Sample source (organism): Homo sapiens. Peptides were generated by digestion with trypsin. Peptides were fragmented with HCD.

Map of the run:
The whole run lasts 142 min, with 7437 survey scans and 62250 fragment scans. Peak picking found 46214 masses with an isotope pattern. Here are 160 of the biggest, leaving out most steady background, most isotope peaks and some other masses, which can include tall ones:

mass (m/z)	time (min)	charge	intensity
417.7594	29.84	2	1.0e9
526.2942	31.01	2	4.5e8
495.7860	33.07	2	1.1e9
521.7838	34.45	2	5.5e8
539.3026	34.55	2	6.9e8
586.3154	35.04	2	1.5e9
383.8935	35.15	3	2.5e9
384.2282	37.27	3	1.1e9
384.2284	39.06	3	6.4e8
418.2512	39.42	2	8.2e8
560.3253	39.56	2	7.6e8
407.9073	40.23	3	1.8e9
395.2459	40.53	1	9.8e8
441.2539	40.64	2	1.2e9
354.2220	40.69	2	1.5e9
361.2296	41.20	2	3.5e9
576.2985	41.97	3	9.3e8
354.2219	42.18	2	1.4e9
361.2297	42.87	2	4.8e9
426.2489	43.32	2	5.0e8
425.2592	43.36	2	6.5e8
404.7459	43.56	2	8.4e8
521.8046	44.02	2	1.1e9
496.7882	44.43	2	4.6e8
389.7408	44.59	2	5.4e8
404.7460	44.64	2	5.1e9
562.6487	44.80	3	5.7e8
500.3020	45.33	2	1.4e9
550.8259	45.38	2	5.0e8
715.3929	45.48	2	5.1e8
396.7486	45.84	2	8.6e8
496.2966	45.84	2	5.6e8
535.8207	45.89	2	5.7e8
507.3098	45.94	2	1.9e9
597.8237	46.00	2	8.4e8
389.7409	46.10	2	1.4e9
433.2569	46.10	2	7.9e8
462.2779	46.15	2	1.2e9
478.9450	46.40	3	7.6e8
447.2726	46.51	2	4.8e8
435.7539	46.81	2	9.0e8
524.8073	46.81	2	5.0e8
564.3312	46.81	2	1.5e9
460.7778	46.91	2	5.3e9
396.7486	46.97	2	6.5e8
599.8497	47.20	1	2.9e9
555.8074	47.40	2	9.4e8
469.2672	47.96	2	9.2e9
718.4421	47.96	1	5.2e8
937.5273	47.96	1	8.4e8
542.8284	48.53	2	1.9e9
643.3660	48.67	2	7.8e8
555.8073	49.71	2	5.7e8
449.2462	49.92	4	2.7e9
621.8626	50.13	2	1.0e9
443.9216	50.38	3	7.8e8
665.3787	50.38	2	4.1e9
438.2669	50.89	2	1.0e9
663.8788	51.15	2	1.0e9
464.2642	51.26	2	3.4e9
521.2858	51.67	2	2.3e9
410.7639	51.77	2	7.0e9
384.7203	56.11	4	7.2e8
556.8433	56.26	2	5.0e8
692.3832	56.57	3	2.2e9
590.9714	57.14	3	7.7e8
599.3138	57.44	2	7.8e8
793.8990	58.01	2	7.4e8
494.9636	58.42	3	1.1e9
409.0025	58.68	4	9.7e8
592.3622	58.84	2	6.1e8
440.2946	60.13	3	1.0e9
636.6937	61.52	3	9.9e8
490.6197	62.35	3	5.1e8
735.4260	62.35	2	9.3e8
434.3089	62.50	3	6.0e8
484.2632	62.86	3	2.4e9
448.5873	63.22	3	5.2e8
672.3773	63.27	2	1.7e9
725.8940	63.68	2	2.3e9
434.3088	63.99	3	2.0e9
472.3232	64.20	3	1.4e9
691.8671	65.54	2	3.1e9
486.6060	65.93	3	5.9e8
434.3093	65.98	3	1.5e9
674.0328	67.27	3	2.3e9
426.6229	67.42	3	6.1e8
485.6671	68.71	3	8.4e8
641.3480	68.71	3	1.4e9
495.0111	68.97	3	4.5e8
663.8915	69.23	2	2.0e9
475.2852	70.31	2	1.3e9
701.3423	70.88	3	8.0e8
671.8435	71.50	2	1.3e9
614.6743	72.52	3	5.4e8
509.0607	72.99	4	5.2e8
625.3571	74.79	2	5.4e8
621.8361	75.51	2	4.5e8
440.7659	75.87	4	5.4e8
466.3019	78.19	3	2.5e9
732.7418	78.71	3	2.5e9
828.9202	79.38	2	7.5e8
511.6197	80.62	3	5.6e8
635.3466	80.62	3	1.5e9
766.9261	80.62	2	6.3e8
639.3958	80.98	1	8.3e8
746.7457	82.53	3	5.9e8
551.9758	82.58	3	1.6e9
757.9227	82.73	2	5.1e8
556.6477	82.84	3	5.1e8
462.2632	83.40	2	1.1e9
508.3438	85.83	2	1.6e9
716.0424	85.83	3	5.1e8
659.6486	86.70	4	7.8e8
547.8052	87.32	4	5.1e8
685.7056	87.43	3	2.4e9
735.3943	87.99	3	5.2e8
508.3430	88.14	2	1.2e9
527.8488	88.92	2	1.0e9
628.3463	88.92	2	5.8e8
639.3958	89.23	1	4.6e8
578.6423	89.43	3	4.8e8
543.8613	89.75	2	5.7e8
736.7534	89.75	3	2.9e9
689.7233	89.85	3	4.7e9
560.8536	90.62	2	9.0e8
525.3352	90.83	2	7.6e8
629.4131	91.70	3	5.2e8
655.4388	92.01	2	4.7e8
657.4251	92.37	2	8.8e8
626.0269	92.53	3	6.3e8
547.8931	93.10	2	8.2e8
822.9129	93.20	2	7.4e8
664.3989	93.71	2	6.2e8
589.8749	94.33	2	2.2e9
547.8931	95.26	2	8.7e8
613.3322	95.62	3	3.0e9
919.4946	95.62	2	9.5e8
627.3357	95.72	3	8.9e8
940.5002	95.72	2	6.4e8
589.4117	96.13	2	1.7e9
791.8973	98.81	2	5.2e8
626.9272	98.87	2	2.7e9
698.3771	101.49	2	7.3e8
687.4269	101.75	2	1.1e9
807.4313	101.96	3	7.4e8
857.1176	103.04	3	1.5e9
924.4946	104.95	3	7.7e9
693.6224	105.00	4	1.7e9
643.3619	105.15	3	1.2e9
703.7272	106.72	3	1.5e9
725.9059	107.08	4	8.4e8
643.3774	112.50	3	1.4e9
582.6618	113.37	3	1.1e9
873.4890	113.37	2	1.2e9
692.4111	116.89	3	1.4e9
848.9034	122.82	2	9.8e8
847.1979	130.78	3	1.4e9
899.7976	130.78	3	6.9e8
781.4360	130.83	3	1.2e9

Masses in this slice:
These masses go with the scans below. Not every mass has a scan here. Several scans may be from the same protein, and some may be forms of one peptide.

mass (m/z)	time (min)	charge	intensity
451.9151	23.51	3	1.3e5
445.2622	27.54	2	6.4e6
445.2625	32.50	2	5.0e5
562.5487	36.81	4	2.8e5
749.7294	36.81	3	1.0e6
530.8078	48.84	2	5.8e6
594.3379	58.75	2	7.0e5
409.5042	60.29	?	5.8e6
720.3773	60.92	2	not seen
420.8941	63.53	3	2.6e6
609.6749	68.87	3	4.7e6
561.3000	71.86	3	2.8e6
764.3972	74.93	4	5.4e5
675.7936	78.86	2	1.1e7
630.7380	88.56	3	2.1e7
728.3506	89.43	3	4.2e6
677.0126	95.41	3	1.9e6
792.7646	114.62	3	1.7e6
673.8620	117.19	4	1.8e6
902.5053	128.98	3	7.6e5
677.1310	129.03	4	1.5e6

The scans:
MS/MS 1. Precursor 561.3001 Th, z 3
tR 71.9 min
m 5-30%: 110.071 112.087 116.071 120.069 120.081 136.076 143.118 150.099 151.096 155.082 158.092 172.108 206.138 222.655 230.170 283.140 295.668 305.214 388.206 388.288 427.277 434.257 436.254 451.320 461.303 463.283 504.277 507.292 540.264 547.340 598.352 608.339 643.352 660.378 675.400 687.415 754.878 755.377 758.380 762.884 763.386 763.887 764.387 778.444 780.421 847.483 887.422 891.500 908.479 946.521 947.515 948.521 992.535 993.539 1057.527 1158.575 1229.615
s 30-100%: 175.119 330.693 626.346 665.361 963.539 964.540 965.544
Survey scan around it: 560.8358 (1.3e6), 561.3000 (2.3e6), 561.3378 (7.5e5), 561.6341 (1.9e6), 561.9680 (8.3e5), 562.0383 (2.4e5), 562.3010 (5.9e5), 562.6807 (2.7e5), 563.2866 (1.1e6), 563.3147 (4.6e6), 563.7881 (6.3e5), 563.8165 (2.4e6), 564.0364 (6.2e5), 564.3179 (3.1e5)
Call: (tmtpro)-MATGIEDSELRR
Reliability: 0.99
Alternative assignments: -
From: Cullin-4A (CUL4A, Q13619)
Fragment assignments: y1 = 175.119 | y3^2 = 222.655 | y5 = 660.378 | y5^2 = 330.693 | y6^2 = 388.206 | b1 = 436.254 | b2 = 507.292 | b3 = 608.339 | b4 = 665.361 | b5 = 778.444 | y1-NH3 = 158.092 | y3-NH3 = 427.277 | y5-NH3 = 643.352 | y6-NH3 = 758.380 | y7-NH3 = 887.422 | y9-NH3 = 1057.527 | y10-NH3 = 1158.575 | y11-NH3 = 1229.615 | imm. R-NH3 = 112.087 | whole tag = 305.214

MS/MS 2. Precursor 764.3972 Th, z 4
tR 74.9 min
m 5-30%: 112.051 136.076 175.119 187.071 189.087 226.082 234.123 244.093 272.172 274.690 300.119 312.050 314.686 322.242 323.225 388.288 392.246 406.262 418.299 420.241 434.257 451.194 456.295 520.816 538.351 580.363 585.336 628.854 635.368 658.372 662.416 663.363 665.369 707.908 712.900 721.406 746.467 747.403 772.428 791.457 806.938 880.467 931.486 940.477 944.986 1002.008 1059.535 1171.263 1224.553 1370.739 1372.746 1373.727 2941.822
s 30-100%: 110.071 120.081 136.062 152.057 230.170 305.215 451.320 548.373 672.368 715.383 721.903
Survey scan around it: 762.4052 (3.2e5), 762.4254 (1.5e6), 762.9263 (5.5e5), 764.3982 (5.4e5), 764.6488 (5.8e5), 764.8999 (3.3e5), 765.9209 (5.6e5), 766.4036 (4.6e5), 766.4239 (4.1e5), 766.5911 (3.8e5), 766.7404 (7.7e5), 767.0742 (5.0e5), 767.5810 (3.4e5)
Call: (tmtpro)-SSK(tmtpro)EESSVTSEENNFENPK(tmtpro)
Reliability: 0.99
Alternative assignments: -
From: Protein phosphatase 1 regulatory subunit 3A (PPP1R3A, Q16821)
Fragment assignments: y1 = 451.320 | y2 = 548.373 | y2^2 = 274.690 | y3 = 662.416 | y4 = 791.457 | b1 = 392.246 | b3^2 = 456.295 | b4^2 = 520.816 | b5^2 = 585.336 | b6^2 = 628.854 | b7^2 = 672.368 | b8^2 = 721.903 | b9^2 = 772.428 | b11^2 = 880.467 | b12^2 = 944.986 | b13^2 = 1002.008 | b7-H2O^2 = 663.363 | b8-H2O^2 = 712.900 | b10-H2O^2 = 806.938 | internal-TS = 189.087 | internal-EN-H2O = 226.082 | internal-EN = 244.093 | imm. F = 120.081 | whole tag = 305.215

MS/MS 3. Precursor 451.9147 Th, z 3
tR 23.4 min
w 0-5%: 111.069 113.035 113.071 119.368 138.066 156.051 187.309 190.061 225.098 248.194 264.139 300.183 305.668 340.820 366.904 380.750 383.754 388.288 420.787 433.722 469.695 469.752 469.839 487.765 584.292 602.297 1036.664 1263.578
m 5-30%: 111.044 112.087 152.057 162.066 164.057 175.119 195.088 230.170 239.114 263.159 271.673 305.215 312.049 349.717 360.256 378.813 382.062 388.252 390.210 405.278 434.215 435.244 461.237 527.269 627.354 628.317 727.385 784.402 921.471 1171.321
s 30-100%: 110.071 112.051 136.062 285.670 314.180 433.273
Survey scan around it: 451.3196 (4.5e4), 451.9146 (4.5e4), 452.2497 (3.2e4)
Call: (tmtpro)-QHGVTHSGAR
Reliability: 0.99
Alternative assignments: -
From: Zinc finger protein 579 (ZNF579, Q8NAF0)
Fragment assignments: y1 = 175.119 | y4 = 390.210 | y5 = 527.269 | y5^2 = 264.139 | y6 = 628.317 | y7 = 727.385 | y8 = 784.402 | y9 = 921.471 | y9^2 = 461.237 | b1 = 433.273 | b2^2 = 285.670 | b3 = 627.354 | b3^2 = 314.180 | b3-NH3^2 = 305.668 | a1 = 405.278 | internal-HG = 195.088 | internal-HS = 225.098 | internal-TH = 239.114 | imm. H = 110.071 | imm. R-NH3 = 112.087 | whole tag = 305.215

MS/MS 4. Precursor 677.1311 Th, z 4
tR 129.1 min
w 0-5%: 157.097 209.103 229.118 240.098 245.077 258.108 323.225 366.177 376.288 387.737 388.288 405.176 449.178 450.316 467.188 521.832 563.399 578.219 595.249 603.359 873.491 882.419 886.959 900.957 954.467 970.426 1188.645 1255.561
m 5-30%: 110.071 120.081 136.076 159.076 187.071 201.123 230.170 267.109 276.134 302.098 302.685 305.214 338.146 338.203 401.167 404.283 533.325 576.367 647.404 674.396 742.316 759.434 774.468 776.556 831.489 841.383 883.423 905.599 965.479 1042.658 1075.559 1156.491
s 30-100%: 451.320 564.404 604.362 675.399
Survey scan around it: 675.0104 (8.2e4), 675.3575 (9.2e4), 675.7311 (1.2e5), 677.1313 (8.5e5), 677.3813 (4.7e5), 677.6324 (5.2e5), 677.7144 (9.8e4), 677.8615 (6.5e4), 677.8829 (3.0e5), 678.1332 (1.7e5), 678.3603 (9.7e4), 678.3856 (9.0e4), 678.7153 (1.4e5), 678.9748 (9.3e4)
Call: (tmtpro)-VEAAVGEDLFQEAHEVILK(tmtpro)
Reliability: 0.99
Alternative assignments: -
From: Glutathione S-transferase theta-1 (GSTT1, P30711)
Fragment assignments: y1 = 451.320 | y2 = 564.404 | y4 = 776.556 | y5 = 905.599 | y6 = 1042.658 | y6^2 = 521.832 | y10^2 = 759.434 | y12^2 = 873.491 | b1 = 404.283 | b2 = 533.325 | b3 = 604.362 | b4 = 675.399 | b5 = 774.468 | b6 = 831.489 | b8 = 1075.559 | b9 = 1188.645 | b14^2 = 900.957 | b15^2 = 965.479 | a1 = 376.288 | a3 = 576.367 | a4 = 647.404 | internal-VG = 157.097 | internal-GE-CO = 159.076 | internal-GE = 187.071 | internal-DL-CO = 201.123 | internal-AH = 209.103 | internal-DL = 229.118 | internal-QE-H2O = 240.098 | internal-ED = 245.077 | internal-QE = 258.108 | internal-HE = 267.109 | internal-FQ = 276.134 | internal-GED = 302.098 | internal-EAH = 338.146 | internal-HEV = 366.177 | internal-VGED = 401.167 | internal-FQE = 405.176 | internal-EAHE = 467.188 | imm. H = 110.071 | imm. F = 120.081 | whole tag = 305.214

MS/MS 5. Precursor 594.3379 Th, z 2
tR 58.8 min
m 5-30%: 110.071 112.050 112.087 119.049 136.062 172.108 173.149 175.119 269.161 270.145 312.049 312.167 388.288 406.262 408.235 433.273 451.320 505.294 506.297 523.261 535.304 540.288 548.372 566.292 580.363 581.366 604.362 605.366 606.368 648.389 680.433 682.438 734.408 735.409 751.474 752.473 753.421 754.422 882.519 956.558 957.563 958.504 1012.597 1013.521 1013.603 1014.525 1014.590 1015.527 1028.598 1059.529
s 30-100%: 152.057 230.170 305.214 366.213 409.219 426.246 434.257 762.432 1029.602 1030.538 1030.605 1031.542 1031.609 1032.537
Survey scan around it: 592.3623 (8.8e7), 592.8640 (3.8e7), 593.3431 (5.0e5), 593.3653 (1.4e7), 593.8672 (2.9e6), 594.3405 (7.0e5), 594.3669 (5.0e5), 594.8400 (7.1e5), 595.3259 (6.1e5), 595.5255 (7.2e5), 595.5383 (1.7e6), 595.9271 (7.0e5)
Call: (tmtpro)-ETLNPPGR
Reliability: 0.99
Alternative assignments: -
From: Ribosomal oxygenase 1 (RIOX1, Q9H6W3)
Fragment assignments: y1 = 175.119 | y4 = 426.246 | y5 = 540.288 | y7 = 754.422 | b1 = 434.257 | b2 = 535.304 | b3 = 648.389 | b4 = 762.432 | y3-NH3 = 312.167 | y4-H2O = 408.235 | y4-NH3 = 409.219 | y5-NH3 = 523.261 | a1 = 406.262 | imm. R-NH3 = 112.087 | whole tag = 305.214

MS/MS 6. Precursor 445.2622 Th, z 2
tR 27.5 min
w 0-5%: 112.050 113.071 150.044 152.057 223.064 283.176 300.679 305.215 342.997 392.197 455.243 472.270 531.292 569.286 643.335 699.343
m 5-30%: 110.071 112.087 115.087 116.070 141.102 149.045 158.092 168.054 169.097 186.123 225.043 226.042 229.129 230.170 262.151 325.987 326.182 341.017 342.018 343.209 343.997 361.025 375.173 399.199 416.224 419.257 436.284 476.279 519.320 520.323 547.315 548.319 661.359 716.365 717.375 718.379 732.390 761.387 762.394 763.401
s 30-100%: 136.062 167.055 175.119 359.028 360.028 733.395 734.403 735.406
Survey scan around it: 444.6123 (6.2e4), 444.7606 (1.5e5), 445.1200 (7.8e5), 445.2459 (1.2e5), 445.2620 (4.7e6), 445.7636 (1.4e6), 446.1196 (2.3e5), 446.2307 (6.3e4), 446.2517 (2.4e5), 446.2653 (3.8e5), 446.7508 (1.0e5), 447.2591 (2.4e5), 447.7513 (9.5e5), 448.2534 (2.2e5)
Call: (tmtpro)-GGAGAPR
Reliability: 0.65
Alternative assignments: (tmtpro)-GGAGPAR (prob. 0.05)
From: Zinc finger protein 579 (ZNF579, Q8NAF0), if the peptide is right
Fragment assignments (first sequence): y1 = 175.119 | y3 = 343.209 | b2 = 419.257 | b4 = 547.315 | y1-NH3 = 158.092 | y3-NH3 = 326.182 | a4 = 519.320 | imm. R-NH3 = 112.087 | whole tag = 305.215

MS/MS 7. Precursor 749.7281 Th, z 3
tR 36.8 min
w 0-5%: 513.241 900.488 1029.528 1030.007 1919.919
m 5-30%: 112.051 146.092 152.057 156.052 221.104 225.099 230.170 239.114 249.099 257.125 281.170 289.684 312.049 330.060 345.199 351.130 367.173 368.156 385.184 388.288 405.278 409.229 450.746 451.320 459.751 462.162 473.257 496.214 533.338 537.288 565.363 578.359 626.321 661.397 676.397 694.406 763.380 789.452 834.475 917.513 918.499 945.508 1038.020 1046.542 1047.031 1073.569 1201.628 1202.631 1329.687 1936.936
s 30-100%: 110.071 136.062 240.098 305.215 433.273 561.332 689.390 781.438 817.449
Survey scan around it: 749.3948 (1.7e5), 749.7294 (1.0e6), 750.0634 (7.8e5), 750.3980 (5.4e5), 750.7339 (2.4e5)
Call: (tmtpro)-QQQQQQQQHSENK(tmtpro)
Reliability: 0.99
Alternative assignments: -
From: ATP-dependent RNA helicase DHX29 (DHX29, Q7Z478)
Fragment assignments: y1 = 451.320 | y2 = 565.363 | y3 = 694.406 | y4 = 781.438 | y5 = 918.499 | y5^2 = 459.751 | b1 = 433.273 | b2 = 561.332 | b3 = 689.390 | b4 = 817.449 | b5 = 945.508 | b6 = 1073.569 | b7 = 1201.628 | b8 = 1329.687 | y3-H2O = 676.397 | y5-H2O = 900.488 | y5-H2O^2 = 450.746 | y6-NH3 = 1029.528 | a1 = 405.278 | a2 = 533.338 | a3 = 661.397 | a4 = 789.452 | a5 = 917.513 | internal-HS = 225.099 | internal-QQ = 257.125 | internal-QQQ = 385.184 | internal-QQQQ = 513.241 | imm. H = 110.071 | whole tag = 305.215 | b7 M+1 = 1202.631

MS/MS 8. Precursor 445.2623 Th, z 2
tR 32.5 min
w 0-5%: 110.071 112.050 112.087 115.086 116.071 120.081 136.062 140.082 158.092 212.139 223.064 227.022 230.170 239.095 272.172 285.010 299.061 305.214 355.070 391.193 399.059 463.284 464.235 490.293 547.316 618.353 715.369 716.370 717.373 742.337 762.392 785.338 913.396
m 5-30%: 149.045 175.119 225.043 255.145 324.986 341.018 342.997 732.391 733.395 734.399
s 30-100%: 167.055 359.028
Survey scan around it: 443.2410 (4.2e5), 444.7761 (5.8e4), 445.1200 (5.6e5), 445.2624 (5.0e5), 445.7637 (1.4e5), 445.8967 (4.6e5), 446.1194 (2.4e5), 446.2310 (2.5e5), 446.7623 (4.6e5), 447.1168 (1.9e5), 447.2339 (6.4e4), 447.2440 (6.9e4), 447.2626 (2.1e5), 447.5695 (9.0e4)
Call: (tmtpro)-GGAGAPR
Reliability: 0.90
Alternative assignments: -
From: Zinc finger protein 579 (ZNF579, Q8NAF0)
Fragment assignments: y1 = 175.119 | y2 = 272.172 | b3 = 490.293 | b4 = 547.316 | b5 = 618.353 | y1-NH3 = 158.092 | y2-NH3 = 255.145 | imm. R-NH3 = 112.087 | whole tag = 305.214

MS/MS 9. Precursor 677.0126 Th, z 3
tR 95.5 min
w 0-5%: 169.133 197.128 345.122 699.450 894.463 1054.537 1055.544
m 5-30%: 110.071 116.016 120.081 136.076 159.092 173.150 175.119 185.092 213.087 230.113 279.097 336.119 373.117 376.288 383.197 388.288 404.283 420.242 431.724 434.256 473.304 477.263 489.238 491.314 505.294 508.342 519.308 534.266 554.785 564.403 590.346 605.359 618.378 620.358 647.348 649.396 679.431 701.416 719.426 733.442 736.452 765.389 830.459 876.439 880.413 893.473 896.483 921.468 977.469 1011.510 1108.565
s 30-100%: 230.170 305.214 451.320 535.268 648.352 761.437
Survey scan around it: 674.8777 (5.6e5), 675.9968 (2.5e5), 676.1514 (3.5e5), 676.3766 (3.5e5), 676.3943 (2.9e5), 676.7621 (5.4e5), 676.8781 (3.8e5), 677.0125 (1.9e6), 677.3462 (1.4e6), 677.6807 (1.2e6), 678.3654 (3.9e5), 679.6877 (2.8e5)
Call: (tmtpro)-DDILC(cam)PDC(cam)GK(tmtpro)DI
Reliability: 0.99
Alternative assignments: -
From: Four and a half LIM domains protein 2 (FHL2, Q14192)
Fragment assignments: y3 = 679.431 | y4 = 736.452 | y5 = 896.483 | y6 = 1011.510 | y7 = 1108.565 | y7^2 = 554.785 | b1 = 420.242 | b2 = 535.268 | b3 = 648.352 | b4 = 761.437 | b5 = 921.468 | y4-NH3 = 719.426 | a3 = 620.358 | a4 = 733.442 | a5 = 893.473 | internal-PD-CO = 185.092 | internal-PD = 213.087 | internal-C(cam)PD = 373.117 | internal-GK(tmtpro)D = 605.359 | internal-DC(cam)GK(tmtpro) = 765.389 | internal-PDC(cam)GK(tmtpro)D = 977.469 | whole tag = 305.214

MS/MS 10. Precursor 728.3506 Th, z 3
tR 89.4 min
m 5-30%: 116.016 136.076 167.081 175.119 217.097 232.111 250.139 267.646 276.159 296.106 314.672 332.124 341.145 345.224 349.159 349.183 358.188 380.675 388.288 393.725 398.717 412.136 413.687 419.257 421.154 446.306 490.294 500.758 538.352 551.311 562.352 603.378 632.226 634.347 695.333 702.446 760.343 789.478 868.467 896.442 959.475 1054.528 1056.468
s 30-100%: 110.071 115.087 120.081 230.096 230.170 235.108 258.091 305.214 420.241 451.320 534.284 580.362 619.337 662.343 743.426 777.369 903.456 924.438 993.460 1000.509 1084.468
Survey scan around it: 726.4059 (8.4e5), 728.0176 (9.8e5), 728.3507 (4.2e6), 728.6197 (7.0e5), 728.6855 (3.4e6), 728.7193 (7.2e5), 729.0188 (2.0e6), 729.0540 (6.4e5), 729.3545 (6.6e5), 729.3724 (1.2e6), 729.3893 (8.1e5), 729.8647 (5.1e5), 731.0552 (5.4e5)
Call: (tmtpro)-DNQN(deam)FC(cam)VPC(cam)YEK(tmtpro)
Reliability: 0.99
Alternative assignments: -
From: Four and a half LIM domains protein 2 (FHL2, Q14192)
Fragment assignments: y1 = 451.320 | y2 = 580.362 | y3 = 743.426 | y4 = 903.456 | y5 = 1000.509 | y5^2 = 500.758 | b1 = 420.241 | b2 = 534.284 | b3 = 662.343 | b4 = 777.369 | b5 = 924.438 | b6 = 1084.468 | y2-H2O = 562.352 | y8-NH3^2 = 695.333 | b4-NH3 = 760.343 | a3 = 634.347 | a5 = 896.442 | a6 = 1056.468 | internal-PC(cam)-CO = 230.096 | internal-PC(cam) = 258.091 | internal-PC(cam)Y = 421.154 | imm. F = 120.081 | imm. Y = 136.076 | whole tag = 305.214

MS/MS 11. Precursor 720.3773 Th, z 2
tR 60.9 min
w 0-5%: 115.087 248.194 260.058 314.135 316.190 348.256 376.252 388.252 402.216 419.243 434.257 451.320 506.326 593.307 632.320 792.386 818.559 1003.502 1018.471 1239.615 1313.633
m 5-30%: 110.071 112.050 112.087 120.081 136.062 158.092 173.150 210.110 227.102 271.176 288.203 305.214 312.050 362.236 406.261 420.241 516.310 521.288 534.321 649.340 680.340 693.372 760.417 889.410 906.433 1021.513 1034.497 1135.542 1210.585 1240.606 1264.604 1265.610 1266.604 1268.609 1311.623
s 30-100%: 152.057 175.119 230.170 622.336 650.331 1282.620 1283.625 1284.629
Call: (tmtpro)-TQPESSSMLR
Reliability: 0.99
Alternative assignments: -
From: Alpha-1,6-mannosylglycoprotein 6-beta-N-acetylglucosaminyltransferase A (MGAT5, Q09328)
Fragment assignments: y1 = 175.119 | y2 = 288.203 | y3 = 419.243 | y5 = 593.307 | y6 = 680.340 | y8 = 906.433 | y9 = 1034.497 | b1 = 406.261 | b2 = 534.321 | b4 = 760.417 | b7 = 1021.513 | y1-NH3 = 158.092 | y2-NH3 = 271.176 | y3-NH3 = 402.216 | y8-NH3 = 889.410 | b2-H2O = 516.310 | b7-H2O = 1003.502 | a2 = 506.326 | internal-PES = 314.135 | imm. R-NH3 = 112.087 | whole tag = 305.214

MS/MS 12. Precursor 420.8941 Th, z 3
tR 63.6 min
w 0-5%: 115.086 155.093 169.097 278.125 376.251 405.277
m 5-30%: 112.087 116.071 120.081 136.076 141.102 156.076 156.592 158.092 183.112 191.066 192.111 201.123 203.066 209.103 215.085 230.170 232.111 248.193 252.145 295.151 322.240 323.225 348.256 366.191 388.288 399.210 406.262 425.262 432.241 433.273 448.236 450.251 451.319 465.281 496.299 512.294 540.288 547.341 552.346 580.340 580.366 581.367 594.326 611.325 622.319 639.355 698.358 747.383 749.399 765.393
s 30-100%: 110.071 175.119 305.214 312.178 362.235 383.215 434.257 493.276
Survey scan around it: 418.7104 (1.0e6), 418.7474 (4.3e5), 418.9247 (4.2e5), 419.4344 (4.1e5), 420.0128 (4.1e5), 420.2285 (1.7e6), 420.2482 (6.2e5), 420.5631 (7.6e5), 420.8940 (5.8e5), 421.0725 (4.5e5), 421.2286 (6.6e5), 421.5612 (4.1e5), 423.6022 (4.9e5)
Call: (tmtpro)-GMEVDIHR
Reliability: 0.99
Alternative assignments: -
From: Paraneoplastic antigen-like protein 8A (PNMA8A, Q86V59)
Fragment assignments: y1 = 175.119 | y2 = 312.178 | y2^2 = 156.592 | y3 = 425.262 | y4 = 540.288 | y5 = 639.355 | b1 = 362.235 | b2 = 493.276 | b3 = 622.319 | y1-NH3 = 158.092 | y2-NH3 = 295.151 | a2 = 465.281 | a3 = 594.326 | imm. H = 110.071 | imm. R-NH3 = 112.087 | whole tag = 305.214

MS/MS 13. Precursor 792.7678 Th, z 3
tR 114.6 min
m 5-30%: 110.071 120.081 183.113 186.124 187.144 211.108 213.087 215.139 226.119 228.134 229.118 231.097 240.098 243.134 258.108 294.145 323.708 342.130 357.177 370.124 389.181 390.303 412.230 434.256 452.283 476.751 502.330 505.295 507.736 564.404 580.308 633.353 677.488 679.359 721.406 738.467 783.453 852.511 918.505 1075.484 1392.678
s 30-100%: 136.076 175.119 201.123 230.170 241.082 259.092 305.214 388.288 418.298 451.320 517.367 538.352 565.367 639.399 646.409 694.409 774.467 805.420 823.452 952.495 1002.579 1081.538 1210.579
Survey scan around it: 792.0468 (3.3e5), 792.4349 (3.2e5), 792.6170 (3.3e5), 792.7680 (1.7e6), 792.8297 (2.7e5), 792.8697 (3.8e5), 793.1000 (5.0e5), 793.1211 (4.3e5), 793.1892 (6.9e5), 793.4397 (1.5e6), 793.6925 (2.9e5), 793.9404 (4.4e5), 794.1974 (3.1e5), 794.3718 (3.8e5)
Call: (tmtpro)-FLEEEEEVTINVTSK(tmtpro) as its M+1 isotope
Reliability: 0.99
Alternative assignments: -
From: ATP-dependent RNA helicase DHX29 (DHX29, Q7Z478)
Fragment assignments: y1 = 451.320 | y2 = 538.352 | y3 = 639.399 | y4 = 738.467 | y5 = 852.511 | b1 = 452.283 | b2 = 565.367 | b3 = 694.409 | b4 = 823.452 | b5 = 952.495 | b6 = 1081.538 | b7 = 1210.579 | b9-H2O = 1392.678 | imm. F = 120.081 | whole tag = 305.214

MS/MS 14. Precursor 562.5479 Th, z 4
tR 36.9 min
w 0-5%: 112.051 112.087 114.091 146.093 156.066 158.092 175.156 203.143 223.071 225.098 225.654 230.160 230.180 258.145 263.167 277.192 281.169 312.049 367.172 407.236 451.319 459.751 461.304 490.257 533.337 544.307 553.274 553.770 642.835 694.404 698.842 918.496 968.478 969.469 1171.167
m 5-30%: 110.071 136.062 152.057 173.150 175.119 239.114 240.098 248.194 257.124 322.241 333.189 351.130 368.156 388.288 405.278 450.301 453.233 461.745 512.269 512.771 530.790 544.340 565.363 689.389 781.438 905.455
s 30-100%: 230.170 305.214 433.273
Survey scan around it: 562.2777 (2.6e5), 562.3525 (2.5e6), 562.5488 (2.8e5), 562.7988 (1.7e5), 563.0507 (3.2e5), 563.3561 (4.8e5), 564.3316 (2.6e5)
Same neutral mass as scan 7, at another charge and at about the same time. The peaks in common include that scan's b1, b3, y1, y2, y3, y4, y5 and y5^2.
Call: (tmtpro)-QQQQQQQQHSENK(tmtpro)
Reliability: 0.99
Alternative assignments: -
From: ATP-dependent RNA helicase DHX29 (DHX29, Q7Z478)
Fragment assignments: y1 = 451.319 | y2 = 565.363 | y3 = 694.404 | y4 = 781.438 | y5 = 918.496 | y5^2 = 459.751 | b1 = 433.273 | b3 = 689.389 | y8-H2O^2 = 642.835 | b2-NH3 = 544.307 | a1 = 405.278 | a2 = 533.337 | imm. H = 110.071 | whole tag = 305.214

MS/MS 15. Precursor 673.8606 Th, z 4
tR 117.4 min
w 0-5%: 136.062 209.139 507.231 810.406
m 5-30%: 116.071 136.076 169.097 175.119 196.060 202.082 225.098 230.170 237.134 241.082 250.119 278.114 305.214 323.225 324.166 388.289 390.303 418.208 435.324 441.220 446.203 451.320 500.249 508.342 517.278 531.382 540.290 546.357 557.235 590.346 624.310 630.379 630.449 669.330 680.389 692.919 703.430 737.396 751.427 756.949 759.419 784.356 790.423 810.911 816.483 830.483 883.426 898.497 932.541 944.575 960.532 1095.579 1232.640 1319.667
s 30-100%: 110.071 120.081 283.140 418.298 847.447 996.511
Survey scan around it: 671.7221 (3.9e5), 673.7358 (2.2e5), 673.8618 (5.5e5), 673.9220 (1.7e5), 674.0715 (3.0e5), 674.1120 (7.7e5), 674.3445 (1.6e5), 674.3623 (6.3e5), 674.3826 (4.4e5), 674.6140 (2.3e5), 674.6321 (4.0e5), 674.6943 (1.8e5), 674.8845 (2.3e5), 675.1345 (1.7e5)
Call: (tmtpro)-LQEDGLLSNVSHVIVDEVHER
Reliability: 0.99
Alternative assignments: -
From: ATP-dependent RNA helicase DHX29 (DHX29, Q7Z478)
Fragment assignments: y1 = 175.119 | y3 = 441.220 | y4 = 540.290 | y5 = 669.330 | y6 = 784.356 | y7 = 883.426 | y8 = 996.511 | y9 = 1095.579 | y10 = 1232.640 | y11 = 1319.667 | y14^2 = 810.406 | b1 = 418.298 | b2 = 546.357 | b4 = 790.423 | b5 = 847.447 | b6 = 960.532 | a1 = 390.303 | a6 = 932.541 | internal-SN = 202.082 | internal-HV-CO = 209.139 | internal-SH = 225.098 | internal-HV = 237.134 | internal-VSH = 324.166 | imm. H = 110.071 | whole tag = 305.214 | y14^2 M+1 = 810.911

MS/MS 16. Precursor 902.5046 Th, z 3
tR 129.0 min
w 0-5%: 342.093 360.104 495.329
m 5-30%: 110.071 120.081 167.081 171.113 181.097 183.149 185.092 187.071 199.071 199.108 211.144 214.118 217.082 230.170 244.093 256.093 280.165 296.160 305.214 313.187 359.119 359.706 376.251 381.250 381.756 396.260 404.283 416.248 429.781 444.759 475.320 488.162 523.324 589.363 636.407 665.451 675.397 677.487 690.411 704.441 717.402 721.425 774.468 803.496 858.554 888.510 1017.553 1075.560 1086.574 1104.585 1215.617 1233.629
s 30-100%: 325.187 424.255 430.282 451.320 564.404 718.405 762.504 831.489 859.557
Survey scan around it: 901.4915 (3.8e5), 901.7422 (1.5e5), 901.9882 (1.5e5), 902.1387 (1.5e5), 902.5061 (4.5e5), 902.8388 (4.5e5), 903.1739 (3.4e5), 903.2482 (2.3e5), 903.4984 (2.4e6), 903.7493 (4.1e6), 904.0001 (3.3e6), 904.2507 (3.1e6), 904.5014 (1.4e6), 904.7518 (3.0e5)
Same neutral mass as scan 4, at another charge and at about the same time. The peaks in common include scan 4's b1, b4, b5, b6, b8, y1 and y2.
Call: (tmtpro)-VEAAVGEDLFQEAHEVILK(tmtpro)
Reliability: 0.90
Alternative assignments: -
From: Glutathione S-transferase theta-1 (GSTT1, P30711)
Fragment assignments: y1 = 451.320 | y2 = 564.404 | y3 = 677.487 | b1 = 404.283 | b4 = 675.397 | b5 = 774.468 | b6 = 831.489 | b8 = 1075.560 | a6 = 803.496 | imm. H = 110.071 | imm. F = 120.081 | whole tag = 305.214
Likely interfering peptide: (tmtpro)-AVNEIGESEPSLPLNVVIQDDEVPPTIK(tmtpro), 4+, precursor 903.50. Ions: b2 = 475.320 | b3 = 589.363 | y3 = 665.451 | b4 = 718.405 | y4 = 762.504 | y5 = 859.557 | b6 = 888.510 | b7 = 1017.553 | b8 = 1104.585 | b9 = 1233.629

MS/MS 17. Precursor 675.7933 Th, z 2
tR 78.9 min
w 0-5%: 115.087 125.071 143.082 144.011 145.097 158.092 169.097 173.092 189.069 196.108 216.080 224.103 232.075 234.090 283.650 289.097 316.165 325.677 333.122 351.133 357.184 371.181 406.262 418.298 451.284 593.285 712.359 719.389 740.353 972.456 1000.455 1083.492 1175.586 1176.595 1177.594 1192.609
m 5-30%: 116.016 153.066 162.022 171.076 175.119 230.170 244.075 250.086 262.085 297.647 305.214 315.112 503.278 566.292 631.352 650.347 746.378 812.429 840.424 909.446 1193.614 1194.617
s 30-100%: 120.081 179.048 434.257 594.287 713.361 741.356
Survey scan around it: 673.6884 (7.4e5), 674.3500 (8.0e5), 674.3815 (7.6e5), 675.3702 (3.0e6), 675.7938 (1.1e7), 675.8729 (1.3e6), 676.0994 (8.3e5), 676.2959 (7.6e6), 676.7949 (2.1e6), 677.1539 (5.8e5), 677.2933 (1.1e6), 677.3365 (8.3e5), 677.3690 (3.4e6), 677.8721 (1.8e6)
Call: (tmtpro)-EC(cam)FVC(cam)TAC(cam)
Reliability: 0.99
Alternative assignments: -
From: Four and a half LIM domains protein 2 (FHL2, Q14192)
Fragment assignments: y1 = 179.048 | y2 = 250.086 | y3 = 351.133 | b1 = 434.257 | b2 = 594.287 | b3 = 741.356 | b4 = 840.424 | b5 = 1000.455 | y2-H2O = 232.075 | y3-H2O = 333.122 | b6-H2O = 1083.492 | a1 = 406.262 | a2 = 566.292 | a3 = 713.361 | a4 = 812.429 | a5 = 972.456 | internal-TA-CO = 145.097 | internal-TA = 173.092 | internal-C(cam)T-CO = 234.090 | internal-C(cam)T-H2O = 244.075 | internal-C(cam)T = 262.085 | imm. F = 120.081 | whole tag = 305.214

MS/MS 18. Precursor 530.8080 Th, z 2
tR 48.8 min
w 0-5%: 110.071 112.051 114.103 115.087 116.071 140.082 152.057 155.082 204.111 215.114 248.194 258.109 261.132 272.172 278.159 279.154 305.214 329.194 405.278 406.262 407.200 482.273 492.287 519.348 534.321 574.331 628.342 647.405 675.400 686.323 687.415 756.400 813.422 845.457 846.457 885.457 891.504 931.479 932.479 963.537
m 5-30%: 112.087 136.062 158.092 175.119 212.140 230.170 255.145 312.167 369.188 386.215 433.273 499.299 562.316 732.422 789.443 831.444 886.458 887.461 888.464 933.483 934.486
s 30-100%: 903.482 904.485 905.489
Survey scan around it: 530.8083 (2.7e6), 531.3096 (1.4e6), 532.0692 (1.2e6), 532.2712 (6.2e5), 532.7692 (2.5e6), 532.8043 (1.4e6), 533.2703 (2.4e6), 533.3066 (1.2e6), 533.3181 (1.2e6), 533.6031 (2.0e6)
Call: (tmtpro)-QEIGGPR
Reliability: 0.99
Alternative assignments: -
From: Alpha-galactosidase A (GLA, P06280)
Fragment assignments: y1 = 175.119 | y2 = 272.172 | y3 = 329.194 | y4 = 386.215 | y5 = 499.299 | y6 = 628.342 | b1 = 433.273 | b2 = 562.316 | b3 = 675.400 | b4 = 732.422 | b5 = 789.443 | y1-NH3 = 158.092 | y2-NH3 = 255.145 | y3-NH3 = 312.167 | y4-NH3 = 369.188 | y5-NH3 = 482.273 | a1 = 405.278 | a2 = 534.321 | a3 = 647.405 | imm. R-NH3 = 112.087 | whole tag = 305.214

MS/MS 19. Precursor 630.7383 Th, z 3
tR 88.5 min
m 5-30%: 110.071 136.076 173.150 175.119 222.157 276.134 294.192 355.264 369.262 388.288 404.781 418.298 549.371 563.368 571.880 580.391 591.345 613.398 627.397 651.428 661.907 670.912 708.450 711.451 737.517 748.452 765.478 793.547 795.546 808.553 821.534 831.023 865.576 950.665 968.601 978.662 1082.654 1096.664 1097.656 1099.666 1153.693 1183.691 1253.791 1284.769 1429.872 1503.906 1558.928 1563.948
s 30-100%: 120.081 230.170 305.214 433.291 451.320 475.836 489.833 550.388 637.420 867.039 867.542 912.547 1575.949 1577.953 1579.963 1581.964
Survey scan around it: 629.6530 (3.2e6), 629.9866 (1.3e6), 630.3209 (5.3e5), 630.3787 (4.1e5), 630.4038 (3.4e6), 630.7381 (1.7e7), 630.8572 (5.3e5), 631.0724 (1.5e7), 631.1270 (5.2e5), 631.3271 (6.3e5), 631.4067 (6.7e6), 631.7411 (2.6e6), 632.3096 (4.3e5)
Call: (tmtpro)-K(tmtpro)AGIFQSVK(tmtpro)
Reliability: 0.99
Alternative assignments: -
From: Cytochrome c oxidase subunit 6C (COX6C, P09669)
Fragment assignments: y1 = 451.320 | y2 = 550.388 | y3 = 637.420 | y4 = 765.478 | y5 = 912.547 | y7 = 1082.654 | y8 = 1153.693 | b1 = 737.517 | b1^2 = 369.262 | b2 = 808.553 | b2^2 = 404.781 | b3 = 865.576 | b3^2 = 433.291 | b4 = 978.662 | b4^2 = 489.833 | b5^2 = 563.368 | b6 = 1253.791 | b6^2 = 627.397 | b7^2 = 670.912 | y4-NH3 = 748.452 | b7-H2O^2 = 661.907 | a4 = 950.665 | internal-FQ = 276.134 | imm. F = 120.081 | whole tag = 305.214

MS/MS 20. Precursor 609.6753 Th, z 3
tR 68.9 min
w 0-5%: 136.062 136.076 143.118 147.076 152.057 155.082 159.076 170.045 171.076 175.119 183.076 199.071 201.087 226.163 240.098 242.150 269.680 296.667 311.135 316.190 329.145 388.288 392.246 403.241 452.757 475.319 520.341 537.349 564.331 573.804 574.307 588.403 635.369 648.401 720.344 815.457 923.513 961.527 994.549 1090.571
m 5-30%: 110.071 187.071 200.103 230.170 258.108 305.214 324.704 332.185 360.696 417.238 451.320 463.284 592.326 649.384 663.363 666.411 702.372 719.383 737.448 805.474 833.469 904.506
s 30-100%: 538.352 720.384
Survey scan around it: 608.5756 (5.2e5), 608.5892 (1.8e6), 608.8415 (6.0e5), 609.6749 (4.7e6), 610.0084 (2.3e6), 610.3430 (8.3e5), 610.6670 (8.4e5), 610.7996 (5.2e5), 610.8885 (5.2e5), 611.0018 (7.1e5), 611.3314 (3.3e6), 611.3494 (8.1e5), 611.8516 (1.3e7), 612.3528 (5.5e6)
Call: (tmtpro)-SAEAGIAGEAQSK(tmtpro)
Reliability: 0.99
Alternative assignments: -
From: ATP-dependent RNA helicase DHX29 (DHX29, Q7Z478)
Fragment assignments: y1 = 451.320 | y1^2 = 226.163 | y2 = 538.352 | y2^2 = 269.680 | y3 = 666.411 | y4 = 737.448 | y6 = 923.513 | y7 = 994.549 | b1 = 392.246 | b2 = 463.284 | b3 = 592.326 | b4 = 663.363 | b5 = 720.384 | b6 = 833.469 | b7 = 904.506 | b8 = 961.527 | b9 = 1090.571 | y2-H2O = 520.341 | y3-H2O = 648.401 | y3-NH3 = 649.384 | y3-H2O^2 = 324.704 | b5-H2O = 702.372 | b6-H2O = 815.457 | a3 = 564.331 | a4 = 635.369 | a6 = 805.474 | internal-GE-CO = 159.076 | internal-AE-H2O = 183.076 | internal-GE = 187.071 | internal-AQ = 200.103 | internal-AE = 201.087 | internal-EAG-H2O = 240.098 | internal-AGI = 242.150 | internal-EAG = 258.108 | internal-EAQ-H2O = 311.135 | internal-EAQ = 329.145 | whole tag = 305.214

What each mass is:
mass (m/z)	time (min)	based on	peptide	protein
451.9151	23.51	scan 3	(tmtpro)-QHGVTHSGAR	ZNF579
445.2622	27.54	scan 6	(tmtpro)-GGAGAPR (uncertain)	ZNF579, if the peptide is right
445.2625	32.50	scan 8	(tmtpro)-GGAGAPR	ZNF579
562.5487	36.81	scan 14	(tmtpro)-QQQQQQQQHSENK(tmtpro)	DHX29
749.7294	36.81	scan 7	(tmtpro)-QQQQQQQQHSENK(tmtpro)	DHX29
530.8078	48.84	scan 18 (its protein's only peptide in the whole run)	(tmtpro)-QEIGGPR	GLA (rests on one peptide)
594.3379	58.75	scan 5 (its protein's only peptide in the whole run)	(tmtpro)-ETLNPPGR	RIOX1 (rests on one peptide)
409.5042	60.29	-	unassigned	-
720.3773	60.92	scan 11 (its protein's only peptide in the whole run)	(tmtpro)-TQPESSSMLR	MGAT5 (rests on one peptide)
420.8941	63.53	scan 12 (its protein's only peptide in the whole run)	(tmtpro)-GMEVDIHR	PNMA8A (rests on one peptide)
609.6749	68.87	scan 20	(tmtpro)-SAEAGIAGEAQSK(tmtpro)	DHX29
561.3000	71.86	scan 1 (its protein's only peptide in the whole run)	(tmtpro)-MATGIEDSELRR	CUL4A (rests on one peptide)
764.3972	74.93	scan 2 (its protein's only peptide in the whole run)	(tmtpro)-SSK(tmtpro)EESSVTSEENNFENPK(tmtpro)	PPP1R3A (rests on one peptide)
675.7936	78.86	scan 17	(tmtpro)-EC(cam)FVC(cam)TAC(cam)	FHL2
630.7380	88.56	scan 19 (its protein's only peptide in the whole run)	(tmtpro)-K(tmtpro)AGIFQSVK(tmtpro)	COX6C (rests on one peptide)
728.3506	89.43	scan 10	(tmtpro)-DNQN(deam)FC(cam)VPC(cam)YEK(tmtpro)	FHL2
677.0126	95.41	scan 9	(tmtpro)-DDILC(cam)PDC(cam)GK(tmtpro)DI	FHL2
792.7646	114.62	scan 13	(tmtpro)-FLEEEEEVTINVTSK(tmtpro) as its M+1 isotope	DHX29
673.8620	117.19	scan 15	(tmtpro)-LQEDGLLSNVSHVIVDEVHER	DHX29
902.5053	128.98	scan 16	(tmtpro)-VEAAVGEDLFQEAHEVILK(tmtpro)	GSTT1
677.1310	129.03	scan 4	(tmtpro)-VEAAVGEDLFQEAHEVILK(tmtpro)	GSTT1

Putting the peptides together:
- Scans 3 and 8: 2 peptides of Zinc finger protein 579 (ZNF579, Q8NAF0). These scans cover residues 35-41 and 401-410 of its 562 residues. Scan 6 may belong here too.
- Scans 7, 13, 14, 15 and 20: 4 peptides of ATP-dependent RNA helicase DHX29 (DHX29, Q7Z478). These scans cover residues 27-39, 501-513, 687-707 and 787-801 of its 1369 residues.
- Scans 9, 10 and 17: 3 peptides of Four and a half LIM domains protein 2 (FHL2, Q14192). These scans cover residues 145-156, 184-191 and 268-279 of its 279 residues.